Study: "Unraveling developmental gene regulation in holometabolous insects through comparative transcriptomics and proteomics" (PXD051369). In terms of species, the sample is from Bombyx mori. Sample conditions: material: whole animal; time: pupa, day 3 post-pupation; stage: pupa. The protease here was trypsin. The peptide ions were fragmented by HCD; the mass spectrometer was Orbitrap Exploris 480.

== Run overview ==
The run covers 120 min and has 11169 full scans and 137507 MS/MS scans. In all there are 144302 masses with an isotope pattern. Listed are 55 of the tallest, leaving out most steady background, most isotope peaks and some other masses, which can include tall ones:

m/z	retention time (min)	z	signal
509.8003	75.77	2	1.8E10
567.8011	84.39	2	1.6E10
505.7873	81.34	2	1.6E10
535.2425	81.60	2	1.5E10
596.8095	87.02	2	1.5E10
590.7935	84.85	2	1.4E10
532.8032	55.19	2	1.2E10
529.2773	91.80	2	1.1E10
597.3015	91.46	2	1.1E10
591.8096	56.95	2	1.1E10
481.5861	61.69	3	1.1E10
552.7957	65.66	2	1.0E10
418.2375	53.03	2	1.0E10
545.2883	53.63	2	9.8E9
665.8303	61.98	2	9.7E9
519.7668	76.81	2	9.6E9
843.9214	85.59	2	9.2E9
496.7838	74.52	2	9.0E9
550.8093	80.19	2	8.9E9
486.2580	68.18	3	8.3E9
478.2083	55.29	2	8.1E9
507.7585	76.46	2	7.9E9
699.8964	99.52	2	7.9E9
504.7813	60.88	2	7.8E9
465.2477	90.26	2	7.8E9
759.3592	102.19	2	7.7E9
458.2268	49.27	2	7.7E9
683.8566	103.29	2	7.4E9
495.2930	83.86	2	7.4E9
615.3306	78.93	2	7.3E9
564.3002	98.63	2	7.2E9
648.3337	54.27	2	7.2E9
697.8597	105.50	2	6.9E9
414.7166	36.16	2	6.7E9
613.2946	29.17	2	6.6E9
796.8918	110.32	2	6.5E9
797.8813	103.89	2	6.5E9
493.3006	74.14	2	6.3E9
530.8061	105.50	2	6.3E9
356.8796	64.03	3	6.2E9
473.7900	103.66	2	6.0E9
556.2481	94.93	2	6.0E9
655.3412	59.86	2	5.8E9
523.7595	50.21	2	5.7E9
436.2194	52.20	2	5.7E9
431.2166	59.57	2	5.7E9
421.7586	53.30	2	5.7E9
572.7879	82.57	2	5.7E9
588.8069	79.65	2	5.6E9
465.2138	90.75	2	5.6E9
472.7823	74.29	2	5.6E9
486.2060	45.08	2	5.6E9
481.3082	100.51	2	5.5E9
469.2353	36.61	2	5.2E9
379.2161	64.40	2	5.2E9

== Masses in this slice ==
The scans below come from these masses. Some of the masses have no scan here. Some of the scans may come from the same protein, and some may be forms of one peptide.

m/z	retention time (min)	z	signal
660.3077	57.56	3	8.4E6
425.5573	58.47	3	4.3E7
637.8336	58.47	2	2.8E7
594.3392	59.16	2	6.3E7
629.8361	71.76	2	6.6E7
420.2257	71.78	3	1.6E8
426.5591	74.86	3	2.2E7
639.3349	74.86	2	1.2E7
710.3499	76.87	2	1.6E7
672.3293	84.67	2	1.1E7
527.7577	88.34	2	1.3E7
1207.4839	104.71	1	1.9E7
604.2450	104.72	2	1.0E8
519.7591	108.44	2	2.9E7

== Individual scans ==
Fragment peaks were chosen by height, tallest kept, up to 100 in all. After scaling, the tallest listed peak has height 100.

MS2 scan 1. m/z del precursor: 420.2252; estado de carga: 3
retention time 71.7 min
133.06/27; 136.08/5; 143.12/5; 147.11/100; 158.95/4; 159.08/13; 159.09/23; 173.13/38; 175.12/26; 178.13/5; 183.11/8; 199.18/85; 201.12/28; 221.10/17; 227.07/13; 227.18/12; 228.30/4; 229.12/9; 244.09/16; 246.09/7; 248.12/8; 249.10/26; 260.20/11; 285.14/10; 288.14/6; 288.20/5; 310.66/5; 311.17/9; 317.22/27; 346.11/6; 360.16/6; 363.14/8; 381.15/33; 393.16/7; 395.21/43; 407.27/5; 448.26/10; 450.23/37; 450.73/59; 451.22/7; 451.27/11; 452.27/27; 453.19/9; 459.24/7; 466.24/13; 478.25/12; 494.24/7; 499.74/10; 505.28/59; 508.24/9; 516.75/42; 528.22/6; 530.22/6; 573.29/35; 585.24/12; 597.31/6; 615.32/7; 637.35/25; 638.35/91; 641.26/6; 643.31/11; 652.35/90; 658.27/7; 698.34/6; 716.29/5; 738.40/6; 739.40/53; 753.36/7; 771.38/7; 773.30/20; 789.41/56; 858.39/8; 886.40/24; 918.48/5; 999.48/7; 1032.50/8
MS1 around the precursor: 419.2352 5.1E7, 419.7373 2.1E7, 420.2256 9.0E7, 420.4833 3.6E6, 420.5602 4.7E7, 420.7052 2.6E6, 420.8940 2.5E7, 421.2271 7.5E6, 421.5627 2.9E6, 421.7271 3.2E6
Assignments:
147.11: y_1
652.35: y_6
199.18: a_2
450.73: y_8-NH3++
505.28: y_5
789.41: y_7
395.21: y_7++
516.75: y_9++
573.29: y_10++
381.15: int(DQH)
201.12: int(LD-CO)
317.22: y_3
244.09: int(DQ)
227.18: b_2
260.20: y_2
285.14: int(HF)
448.26: y_4
229.12: int(LD)
508.24: y_9-NH3++
1032.50: y_9
393.16: int(FGMG)
246.09: int(GMG)
459.24: y_8++
999.48: b_9
494.24: int(LDQH)
528.22: int(DQHF)
Candidate peptides:
1) LLDQHFGMGLK (prob. 0.99)
From: Heat shock protein 1 (778468, Q1HPN2)

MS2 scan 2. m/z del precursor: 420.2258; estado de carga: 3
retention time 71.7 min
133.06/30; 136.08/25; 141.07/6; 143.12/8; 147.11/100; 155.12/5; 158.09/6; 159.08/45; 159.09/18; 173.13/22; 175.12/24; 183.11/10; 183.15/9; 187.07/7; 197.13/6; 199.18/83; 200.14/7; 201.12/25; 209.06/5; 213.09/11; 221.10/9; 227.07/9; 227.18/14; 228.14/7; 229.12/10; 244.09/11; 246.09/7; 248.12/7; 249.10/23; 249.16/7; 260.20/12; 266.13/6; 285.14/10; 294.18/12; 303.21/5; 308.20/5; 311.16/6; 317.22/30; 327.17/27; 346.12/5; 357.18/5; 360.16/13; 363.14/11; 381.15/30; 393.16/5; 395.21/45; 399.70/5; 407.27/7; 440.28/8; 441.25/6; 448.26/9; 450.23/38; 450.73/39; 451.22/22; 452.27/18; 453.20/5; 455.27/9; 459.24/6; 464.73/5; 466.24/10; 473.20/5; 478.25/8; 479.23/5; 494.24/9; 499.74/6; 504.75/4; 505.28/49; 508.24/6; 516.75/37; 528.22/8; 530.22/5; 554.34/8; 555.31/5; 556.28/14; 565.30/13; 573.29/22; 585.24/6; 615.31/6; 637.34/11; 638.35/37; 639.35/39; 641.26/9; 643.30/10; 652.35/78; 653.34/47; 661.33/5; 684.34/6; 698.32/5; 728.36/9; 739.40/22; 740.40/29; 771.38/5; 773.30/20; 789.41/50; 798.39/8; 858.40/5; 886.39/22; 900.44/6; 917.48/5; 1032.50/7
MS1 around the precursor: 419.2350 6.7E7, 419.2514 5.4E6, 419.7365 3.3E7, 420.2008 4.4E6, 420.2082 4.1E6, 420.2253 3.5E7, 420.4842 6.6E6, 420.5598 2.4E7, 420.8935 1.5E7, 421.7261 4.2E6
The same precursor as scan 1 and at about the same time. Recurring here: that scan's y_5, y_6, y_7, y_7++, y_8++, y_9, y_9++ and y_10++.
Assignments:
147.11: y_1
199.18: a_2
652.35: y_6
789.41: y_7
505.28: y_5
395.21: y_7++
450.73: y_8-NH3++
516.75: y_9++
317.22: y_3
381.15: int(DQH)
573.29: y_10++
227.18: b_2
260.20: y_2
494.24: int(LDQH)
448.26: y_4
528.22: int(DQHF)
1032.50: y_9
246.09: int(GMG)
900.44: y_8-NH3
508.24: y_9-NH3++
459.24: y_8++
393.16: int(FGMG)
473.20: int(HFGM)
357.18: int(LDQ)
Candidate peptides:
1) LLDQHFGMGLK (prob. 0.99)
From: Heat shock protein 1 (778468, Q1HPN2)
Likely also present: VPPIFVNLNEDHKR [z=4] - y_1 175.12, b_2 197.13, b_3 294.18, b_4 407.27, y_3 440.28, b_5 554.34, y_5 684.34, y_6 798.39

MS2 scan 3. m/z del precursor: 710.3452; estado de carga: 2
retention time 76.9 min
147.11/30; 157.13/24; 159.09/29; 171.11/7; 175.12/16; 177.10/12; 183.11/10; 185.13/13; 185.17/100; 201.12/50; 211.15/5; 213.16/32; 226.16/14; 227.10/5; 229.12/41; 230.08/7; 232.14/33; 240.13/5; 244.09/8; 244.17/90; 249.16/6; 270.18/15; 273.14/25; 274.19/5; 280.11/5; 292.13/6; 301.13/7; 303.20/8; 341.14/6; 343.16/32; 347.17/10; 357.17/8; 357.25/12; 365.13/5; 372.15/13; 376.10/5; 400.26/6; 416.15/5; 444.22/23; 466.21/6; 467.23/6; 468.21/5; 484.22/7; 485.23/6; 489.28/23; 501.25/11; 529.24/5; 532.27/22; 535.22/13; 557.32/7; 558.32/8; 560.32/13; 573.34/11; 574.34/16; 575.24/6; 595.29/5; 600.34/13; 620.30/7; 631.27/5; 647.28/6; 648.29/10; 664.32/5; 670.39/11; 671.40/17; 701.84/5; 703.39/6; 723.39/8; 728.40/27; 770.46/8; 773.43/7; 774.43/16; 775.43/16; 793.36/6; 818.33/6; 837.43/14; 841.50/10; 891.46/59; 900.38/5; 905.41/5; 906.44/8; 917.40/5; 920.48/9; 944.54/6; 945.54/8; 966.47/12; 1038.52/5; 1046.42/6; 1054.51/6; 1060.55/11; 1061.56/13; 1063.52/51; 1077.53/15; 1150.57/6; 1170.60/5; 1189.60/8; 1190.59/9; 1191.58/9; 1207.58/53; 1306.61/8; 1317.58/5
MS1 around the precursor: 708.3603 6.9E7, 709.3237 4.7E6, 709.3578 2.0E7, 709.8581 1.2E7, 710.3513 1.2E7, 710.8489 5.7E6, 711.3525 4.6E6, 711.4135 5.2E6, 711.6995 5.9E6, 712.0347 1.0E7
Assignments:
244.17: y_2
891.46: y_7
201.12: a_2
229.12: b_2
343.16: b_3
147.11: y_1
159.09: immonium W
728.40: y_6
1077.53: y_8
226.16: y_2-H2O
600.34: y_5
372.15: int(QNE)
535.22: int(YQNE)
357.25: y_3
501.25: a_4
1191.58: y_9
1306.61: y_10
485.23: int(QNEL)
1046.42: b_8-NH3
701.84: prec-NH3++
529.24: b_4
Candidate peptides:
1) LDNWYQNELPK (prob. 0.90)
From: Uncharacterized protein (101735385, A0A8R2C6N2)

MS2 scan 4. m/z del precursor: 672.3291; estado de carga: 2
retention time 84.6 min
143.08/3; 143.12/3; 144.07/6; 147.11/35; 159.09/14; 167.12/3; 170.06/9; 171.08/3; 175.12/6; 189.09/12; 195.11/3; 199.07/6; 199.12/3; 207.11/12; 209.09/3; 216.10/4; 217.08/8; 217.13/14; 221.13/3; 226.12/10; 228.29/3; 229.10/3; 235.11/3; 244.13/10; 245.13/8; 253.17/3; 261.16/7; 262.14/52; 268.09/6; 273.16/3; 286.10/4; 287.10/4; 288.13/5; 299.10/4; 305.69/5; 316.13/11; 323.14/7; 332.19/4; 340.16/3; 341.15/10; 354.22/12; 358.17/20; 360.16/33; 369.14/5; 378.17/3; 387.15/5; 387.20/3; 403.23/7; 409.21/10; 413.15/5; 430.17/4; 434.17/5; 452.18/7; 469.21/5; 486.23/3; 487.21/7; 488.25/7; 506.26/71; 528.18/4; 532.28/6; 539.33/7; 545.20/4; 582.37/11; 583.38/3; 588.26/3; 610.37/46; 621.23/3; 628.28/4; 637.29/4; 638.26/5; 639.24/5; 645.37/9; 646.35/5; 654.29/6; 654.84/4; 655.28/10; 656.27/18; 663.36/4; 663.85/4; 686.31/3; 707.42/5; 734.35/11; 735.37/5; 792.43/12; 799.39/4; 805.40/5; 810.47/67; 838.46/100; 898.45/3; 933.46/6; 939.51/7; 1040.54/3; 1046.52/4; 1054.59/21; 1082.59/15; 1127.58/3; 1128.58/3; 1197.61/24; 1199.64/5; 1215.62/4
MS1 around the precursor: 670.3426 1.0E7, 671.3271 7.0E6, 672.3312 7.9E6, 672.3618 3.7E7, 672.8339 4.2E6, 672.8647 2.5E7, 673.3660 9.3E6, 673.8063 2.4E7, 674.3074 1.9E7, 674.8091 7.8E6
Assignments:
147.11: y_1
189.09: a_2
792.43: y_7
645.37: y_6
217.08: b_2
939.51: y_8
403.23: y_4
532.28: y_5
199.07: b_2-H2O
387.15: b_4-H2O
286.10: b_3-H2O
332.19: y_3
1040.54: y_9
1128.58: y_10 isotope
1127.58: y_10
Candidate peptides:
1) DTSTFFLEANAK (prob. 0.85)
2) anything else (prob. 0.15)
From: Uncharacterized protein (101735385, A0A8R2C6N2)

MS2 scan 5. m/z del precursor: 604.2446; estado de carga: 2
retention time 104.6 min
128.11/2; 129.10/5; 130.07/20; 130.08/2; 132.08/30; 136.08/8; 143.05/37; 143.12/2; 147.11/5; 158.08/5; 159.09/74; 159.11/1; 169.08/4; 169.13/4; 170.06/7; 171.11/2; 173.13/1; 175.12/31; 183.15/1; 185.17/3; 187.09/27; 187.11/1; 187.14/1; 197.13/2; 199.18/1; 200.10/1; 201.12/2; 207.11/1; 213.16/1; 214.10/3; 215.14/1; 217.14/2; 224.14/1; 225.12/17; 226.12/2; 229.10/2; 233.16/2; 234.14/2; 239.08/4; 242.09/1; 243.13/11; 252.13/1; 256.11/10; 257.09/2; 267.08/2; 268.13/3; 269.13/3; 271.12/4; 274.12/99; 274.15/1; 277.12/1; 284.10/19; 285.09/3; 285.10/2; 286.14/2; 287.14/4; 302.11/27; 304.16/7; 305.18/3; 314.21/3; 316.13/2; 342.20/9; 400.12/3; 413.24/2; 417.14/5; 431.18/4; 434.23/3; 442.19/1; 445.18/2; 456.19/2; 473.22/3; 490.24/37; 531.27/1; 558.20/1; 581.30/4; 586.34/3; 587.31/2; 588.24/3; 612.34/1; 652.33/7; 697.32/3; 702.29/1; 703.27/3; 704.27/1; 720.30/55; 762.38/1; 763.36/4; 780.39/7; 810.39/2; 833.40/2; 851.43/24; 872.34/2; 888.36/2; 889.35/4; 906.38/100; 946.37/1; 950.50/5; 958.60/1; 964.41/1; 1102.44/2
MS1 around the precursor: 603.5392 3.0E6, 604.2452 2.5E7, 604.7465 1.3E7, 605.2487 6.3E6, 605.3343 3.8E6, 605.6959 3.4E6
Assignments:
906.38: y_6
274.12: a_2
159.09: immonium W
720.30: y_5
490.24: y_3
175.12: y_1
302.11: b_2
284.10: b_2-H2O
304.16: y_2
417.14: int(WDD)
889.35: y_6-NH3
287.14: y_2-NH3
703.27: y_5-NH3
473.22: y_3-NH3
588.24: y_4-NH3
445.18: y_6-NH3++
316.13: int(WE)
888.36: y_6-H2O
702.29: y_5-H2O
Candidate peptides:
1) DWWDDWER (prob. 0.85)
2) anything else (prob. 0.15)
From: Heat shock protein 1 (778468, Q1HPN2)

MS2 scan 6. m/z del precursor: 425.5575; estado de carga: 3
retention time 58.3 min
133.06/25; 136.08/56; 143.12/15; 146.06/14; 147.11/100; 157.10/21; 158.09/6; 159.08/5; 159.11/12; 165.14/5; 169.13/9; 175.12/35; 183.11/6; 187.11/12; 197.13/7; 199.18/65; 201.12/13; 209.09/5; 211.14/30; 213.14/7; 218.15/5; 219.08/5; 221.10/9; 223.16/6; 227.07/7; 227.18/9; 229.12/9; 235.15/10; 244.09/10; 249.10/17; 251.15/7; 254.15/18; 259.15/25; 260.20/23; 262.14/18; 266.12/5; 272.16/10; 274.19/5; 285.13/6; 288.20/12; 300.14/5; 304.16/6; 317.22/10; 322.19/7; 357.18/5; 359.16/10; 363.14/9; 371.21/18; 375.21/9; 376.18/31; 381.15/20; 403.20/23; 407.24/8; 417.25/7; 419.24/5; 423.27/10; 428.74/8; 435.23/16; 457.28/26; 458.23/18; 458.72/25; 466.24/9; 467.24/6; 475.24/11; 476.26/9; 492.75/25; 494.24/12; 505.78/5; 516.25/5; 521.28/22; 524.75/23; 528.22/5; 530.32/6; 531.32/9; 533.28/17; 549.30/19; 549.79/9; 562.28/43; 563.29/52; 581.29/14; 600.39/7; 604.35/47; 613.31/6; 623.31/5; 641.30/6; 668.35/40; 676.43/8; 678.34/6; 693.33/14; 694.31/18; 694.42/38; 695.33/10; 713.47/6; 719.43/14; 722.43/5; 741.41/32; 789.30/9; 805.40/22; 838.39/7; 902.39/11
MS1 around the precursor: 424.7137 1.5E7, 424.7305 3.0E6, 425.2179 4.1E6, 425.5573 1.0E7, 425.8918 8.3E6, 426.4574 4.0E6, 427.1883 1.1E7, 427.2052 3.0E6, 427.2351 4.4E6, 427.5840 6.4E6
Against scan 2, the neutral mass is about 16.00 Da heavier. Shared peaks include that scan's b_2, y_1, y_2 and y_3. Shifted by that mass, divided by the ion's charge: that scan's y_5 to 521.28, y_6 to 668.35, y_7 to 805.40, y_7++ to 403.20, y_8++ to 467.24.
Assignments:
147.11: y_1
199.18: a_2
604.35: y_6-CH4SO
668.35: y_6
741.41: y_7-CH4SO
457.28: y_5-CH4SO
492.75: y_9-CH4SO++
458.72: y_8-NH3++
524.75: y_9++
260.20: y_2
403.20: y_7++
805.40: y_7
521.28: y_5
381.15: int(DQH)
371.21: y_7-CH4SO++
581.29: y_10++
494.24: int(LDQH)
159.11: y_3++
317.22: y_3
227.18: b_2
467.24: y_8++
304.16: b_5++
528.22: int(DQHF)
357.18: int(LDQ)
Candidate peptides:
1) LLDQHFGM(+15.99)GLK (prob. 0.99)
From: Heat shock protein 1 (778468, Q1HPN2)

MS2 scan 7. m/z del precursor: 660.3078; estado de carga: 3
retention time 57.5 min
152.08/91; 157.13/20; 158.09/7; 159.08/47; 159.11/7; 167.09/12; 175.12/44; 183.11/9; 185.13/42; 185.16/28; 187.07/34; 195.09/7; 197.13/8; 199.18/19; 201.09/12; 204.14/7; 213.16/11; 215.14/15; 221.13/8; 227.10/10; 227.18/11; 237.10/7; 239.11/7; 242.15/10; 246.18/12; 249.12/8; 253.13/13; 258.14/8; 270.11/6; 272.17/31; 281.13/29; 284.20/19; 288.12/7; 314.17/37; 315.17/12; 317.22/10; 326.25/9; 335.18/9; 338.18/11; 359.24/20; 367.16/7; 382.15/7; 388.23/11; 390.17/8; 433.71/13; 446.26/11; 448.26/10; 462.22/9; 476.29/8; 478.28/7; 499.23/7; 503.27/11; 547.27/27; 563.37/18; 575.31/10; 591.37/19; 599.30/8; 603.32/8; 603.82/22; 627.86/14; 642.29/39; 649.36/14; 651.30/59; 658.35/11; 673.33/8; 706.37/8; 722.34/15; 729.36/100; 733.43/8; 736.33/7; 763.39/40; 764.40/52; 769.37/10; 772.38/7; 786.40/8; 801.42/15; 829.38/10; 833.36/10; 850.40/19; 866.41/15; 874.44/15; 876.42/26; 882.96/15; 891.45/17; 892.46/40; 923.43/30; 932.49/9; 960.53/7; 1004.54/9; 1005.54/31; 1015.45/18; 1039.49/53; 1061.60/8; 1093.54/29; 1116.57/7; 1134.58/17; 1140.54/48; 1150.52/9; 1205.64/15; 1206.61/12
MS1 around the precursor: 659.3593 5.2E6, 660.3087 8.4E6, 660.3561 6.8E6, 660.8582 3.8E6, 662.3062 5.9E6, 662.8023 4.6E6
Assignments: no assignments
Candidate peptides: unidentified
Several fragments fit a peptide of similar m/z: GETFVHTNELQM(+15.99)EEAVK [z=3] - b_2 187.07, y_2 246.18, b_3 288.12, y_3 317.22, y_4 446.26, y_6 722.34, y_7 850.40, b_9 1015.45

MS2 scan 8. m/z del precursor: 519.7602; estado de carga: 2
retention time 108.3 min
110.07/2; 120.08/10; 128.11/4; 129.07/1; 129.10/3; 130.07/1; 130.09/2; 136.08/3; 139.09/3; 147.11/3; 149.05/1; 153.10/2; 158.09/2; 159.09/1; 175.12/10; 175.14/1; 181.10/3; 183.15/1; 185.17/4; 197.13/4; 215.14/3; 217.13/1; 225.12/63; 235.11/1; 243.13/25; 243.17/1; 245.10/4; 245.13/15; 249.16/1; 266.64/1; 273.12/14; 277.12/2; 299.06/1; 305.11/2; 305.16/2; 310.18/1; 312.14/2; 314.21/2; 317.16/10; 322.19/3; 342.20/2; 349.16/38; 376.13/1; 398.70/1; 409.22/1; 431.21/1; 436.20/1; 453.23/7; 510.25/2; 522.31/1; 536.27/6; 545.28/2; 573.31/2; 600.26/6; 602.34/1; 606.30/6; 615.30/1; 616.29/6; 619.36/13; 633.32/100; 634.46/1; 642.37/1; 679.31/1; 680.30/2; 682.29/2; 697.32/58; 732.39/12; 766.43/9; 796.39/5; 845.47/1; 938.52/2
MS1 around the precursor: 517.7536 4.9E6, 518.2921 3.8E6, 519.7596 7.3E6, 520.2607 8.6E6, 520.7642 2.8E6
Assignments:
633.32: y_5-CH4SO
225.12: b_2-H2O
697.32: y_5
349.16: y_5++
243.13: b_2
732.39: y_6-CH4SO
120.08: immonium F
317.16: y_5-CH4SO++
175.12: y_1
453.23: y_3
600.26: y_4
536.27: y_4-CH4SO
796.39: y_6
245.10: int(PM(+15.99))
197.13: int(VP)
322.19: y_2
215.14: a_2
305.16: y_2-NH3
342.20: b_3
314.21: a_3
158.09: y_1-NH3
680.30: y_5-NH3
398.70: y_6++
845.47: y_7-CH4SO
436.20: y_3-NH3
376.13: int(PM(+15.99)M)
Candidate peptides:
1) (+42.01)-SIVPM(+15.99)MFR (prob. 0.99)
From: Heat shock protein 1 (778468, Q1HPN2)

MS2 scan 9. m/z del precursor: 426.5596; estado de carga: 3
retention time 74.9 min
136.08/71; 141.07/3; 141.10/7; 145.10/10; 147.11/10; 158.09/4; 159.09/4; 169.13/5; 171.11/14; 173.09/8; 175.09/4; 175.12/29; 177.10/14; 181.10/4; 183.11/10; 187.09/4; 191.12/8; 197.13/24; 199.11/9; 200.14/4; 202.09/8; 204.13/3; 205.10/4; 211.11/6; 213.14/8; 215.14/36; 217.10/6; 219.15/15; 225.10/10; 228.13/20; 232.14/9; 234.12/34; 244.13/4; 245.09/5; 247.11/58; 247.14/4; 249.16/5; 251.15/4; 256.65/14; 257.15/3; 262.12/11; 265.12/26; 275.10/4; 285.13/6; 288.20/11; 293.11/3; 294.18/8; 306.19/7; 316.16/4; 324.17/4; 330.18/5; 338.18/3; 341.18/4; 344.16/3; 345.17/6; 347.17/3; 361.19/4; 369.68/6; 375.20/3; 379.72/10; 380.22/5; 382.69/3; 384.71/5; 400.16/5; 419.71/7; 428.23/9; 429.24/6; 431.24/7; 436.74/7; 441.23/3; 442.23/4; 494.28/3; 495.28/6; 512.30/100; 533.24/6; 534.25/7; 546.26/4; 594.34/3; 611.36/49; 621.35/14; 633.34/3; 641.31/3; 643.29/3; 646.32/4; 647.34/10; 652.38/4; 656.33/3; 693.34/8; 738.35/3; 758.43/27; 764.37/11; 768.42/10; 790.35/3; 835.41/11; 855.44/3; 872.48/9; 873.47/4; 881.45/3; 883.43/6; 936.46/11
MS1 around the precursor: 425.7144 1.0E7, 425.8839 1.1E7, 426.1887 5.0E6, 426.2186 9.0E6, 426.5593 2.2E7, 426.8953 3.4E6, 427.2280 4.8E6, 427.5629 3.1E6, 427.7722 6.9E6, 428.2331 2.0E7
Assignments:
512.30: y_4
136.08: immonium Y
611.36: y_5
234.12: int(NF-CO)
175.12: y_1
758.43: y_6
265.12: a_2
228.13: int(LN)
256.65: y_4++
262.12: int(NF)
288.20: y_2
379.72: y_6++
225.10: int(SH)
872.48: y_7
428.23: y_7-NH3++
213.14: y_3++
436.74: y_7++
306.19: y_5++
251.15: int(HI)
200.14: int(LN-CO)
361.19: int(NFV)
158.09: y_1-NH3
275.10: b_2-H2O
494.28: y_4-H2O
594.34: y_5-NH3
375.20: int(LNF)
855.44: y_7-NH3
338.18: int(SHI)
293.11: b_2
Candidate peptides:
1) EYLNFVSHIR (prob. 0.99)
From: Uncharacterized protein (101735385, A0A8R2C6N2)
Likely also present: ELPTAAFDHFK [z=3] - y_1 147.11, y_2 294.18, y_3 431.24, b_4 441.23, y_5 693.34, y_6 764.37, y_7 835.41, y_8 936.46

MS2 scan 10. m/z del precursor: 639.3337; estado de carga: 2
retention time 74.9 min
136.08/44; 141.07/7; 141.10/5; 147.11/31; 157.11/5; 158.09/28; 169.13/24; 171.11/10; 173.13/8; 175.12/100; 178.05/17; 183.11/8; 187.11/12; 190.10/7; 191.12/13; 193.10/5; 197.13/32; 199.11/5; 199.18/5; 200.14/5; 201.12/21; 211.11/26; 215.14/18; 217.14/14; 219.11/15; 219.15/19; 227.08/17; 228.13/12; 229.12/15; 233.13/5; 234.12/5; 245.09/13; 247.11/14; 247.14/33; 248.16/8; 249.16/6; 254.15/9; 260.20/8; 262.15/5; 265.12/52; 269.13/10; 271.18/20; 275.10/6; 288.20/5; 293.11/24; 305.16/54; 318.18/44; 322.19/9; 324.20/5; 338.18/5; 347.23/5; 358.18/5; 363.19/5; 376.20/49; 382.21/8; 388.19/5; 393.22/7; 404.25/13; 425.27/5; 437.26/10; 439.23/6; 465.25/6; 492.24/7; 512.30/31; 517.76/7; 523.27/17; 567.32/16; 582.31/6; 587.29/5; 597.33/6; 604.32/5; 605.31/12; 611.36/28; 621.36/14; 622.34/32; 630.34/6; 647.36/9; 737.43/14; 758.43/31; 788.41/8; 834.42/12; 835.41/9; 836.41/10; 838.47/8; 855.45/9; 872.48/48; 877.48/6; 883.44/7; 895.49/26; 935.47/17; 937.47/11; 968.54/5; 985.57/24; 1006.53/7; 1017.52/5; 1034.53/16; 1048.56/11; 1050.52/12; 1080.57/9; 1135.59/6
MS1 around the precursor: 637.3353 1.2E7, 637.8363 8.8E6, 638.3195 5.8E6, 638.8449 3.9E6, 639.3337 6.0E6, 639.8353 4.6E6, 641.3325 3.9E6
The same neutral mass as scan 9, in a different charge state and at about the same time. The peaks in common include scan 9's b_2, y_1, y_2, y_4, y_5, y_6 and y_7.
Assignments:
175.12: y_1
265.12: a_2
872.48: y_7
136.08: immonium Y
758.43: y_6
512.30: y_4
158.09: y_1-NH3
611.36: y_5
985.57: y_8
293.11: b_2
271.18: y_2-NH3
855.45: y_7-NH3
275.10: b_2-H2O
630.34: prec-H2O++
288.20: y_2
388.19: b_3-H2O
425.27: y_3
968.54: y_8-NH3
338.18: int(SHI)
157.11: y_1-H2O
Candidate peptides:
1) EYLNFVSHIR (prob. 0.99)
From: Uncharacterized protein (101735385, A0A8R2C6N2)

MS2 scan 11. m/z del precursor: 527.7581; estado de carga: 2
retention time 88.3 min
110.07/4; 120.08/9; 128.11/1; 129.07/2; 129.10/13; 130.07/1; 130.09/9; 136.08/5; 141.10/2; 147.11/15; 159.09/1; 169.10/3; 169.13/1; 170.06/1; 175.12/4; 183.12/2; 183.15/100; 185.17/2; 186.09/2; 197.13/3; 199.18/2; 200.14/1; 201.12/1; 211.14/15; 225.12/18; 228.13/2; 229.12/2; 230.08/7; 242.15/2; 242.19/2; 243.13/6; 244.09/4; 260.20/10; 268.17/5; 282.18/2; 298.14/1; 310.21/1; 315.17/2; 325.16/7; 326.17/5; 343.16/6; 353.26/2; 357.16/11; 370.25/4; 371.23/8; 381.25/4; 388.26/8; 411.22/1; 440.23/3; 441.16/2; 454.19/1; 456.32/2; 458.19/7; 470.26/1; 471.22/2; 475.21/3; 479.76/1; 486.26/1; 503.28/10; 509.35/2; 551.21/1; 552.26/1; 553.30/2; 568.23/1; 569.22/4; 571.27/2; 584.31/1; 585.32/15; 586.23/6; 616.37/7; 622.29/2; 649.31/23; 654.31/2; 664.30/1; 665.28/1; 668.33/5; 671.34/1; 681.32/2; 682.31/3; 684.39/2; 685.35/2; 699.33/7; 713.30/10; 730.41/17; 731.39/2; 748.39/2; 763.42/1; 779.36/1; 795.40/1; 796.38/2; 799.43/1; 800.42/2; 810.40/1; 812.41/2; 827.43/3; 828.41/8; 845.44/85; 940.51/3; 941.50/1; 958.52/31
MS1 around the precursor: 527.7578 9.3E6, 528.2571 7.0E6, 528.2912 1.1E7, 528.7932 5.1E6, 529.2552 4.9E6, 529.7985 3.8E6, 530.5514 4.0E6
Assignments:
649.31: y_5-CH4SO
225.12: b_2-H2O
357.16: y_5++
713.30: y_5
120.08: immonium F
325.16: y_5-CH4SO++
243.13: b_2
175.12: y_1
748.39: y_6-CH4SO
552.26: y_4-CH4SO
Candidate peptides:
1) (+42.01)-SIVPM(+15.99)M(+15.99)FR (prob. 0.40)
2) anything else (prob. 0.60)
From: Heat shock protein 1 (778468, Q1HPN2), if the peptide is right

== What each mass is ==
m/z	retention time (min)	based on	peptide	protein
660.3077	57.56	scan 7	unknown	-
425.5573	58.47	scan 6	LLDQHFGM(+15.99)GLK	Heat shock protein 1 (Q1HPN2)
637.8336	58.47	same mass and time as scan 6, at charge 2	LLDQHFGM(+15.99)GLK	Heat shock protein 1 (Q1HPN2)
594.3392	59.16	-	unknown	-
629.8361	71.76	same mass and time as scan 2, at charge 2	LLDQHFGMGLK	Heat shock protein 1 (Q1HPN2)
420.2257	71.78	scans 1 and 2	LLDQHFGMGLK	Heat shock protein 1 (Q1HPN2)
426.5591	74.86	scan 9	EYLNFVSHIR	Uncharacterized protein (A0A8R2C6N2)
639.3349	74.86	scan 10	EYLNFVSHIR	Uncharacterized protein (A0A8R2C6N2)
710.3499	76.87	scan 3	LDNWYQNELPK	Uncharacterized protein (A0A8R2C6N2)
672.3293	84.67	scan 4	DTSTFFLEANAK	Uncharacterized protein (A0A8R2C6N2)
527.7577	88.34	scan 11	(+42.01)-SIVPM(+15.99)M(+15.99)FR (only a guess)	Heat shock protein 1 (Q1HPN2), if the peptide is right
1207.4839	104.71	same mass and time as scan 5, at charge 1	DWWDDWER	Heat shock protein 1 (Q1HPN2)
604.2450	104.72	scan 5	DWWDDWER	Heat shock protein 1 (Q1HPN2)
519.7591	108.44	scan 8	(+42.01)-SIVPM(+15.99)MFR	Heat shock protein 1 (Q1HPN2)

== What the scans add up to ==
- Scans 1, 2, 5, 6 and 8: 3 peptides of Heat shock protein 1 (778468, Q1HPN2). These scans cover residues 2-17 and 24-34 of its 198 residues. Scan 11 may belong here too.
- Scans 3, 4, 9 and 10: 3 peptides of Uncharacterized protein (101735385, A0A8R2C6N2). These scans cover residues 6-17, 47-57 and 169-178 of its 337 residues.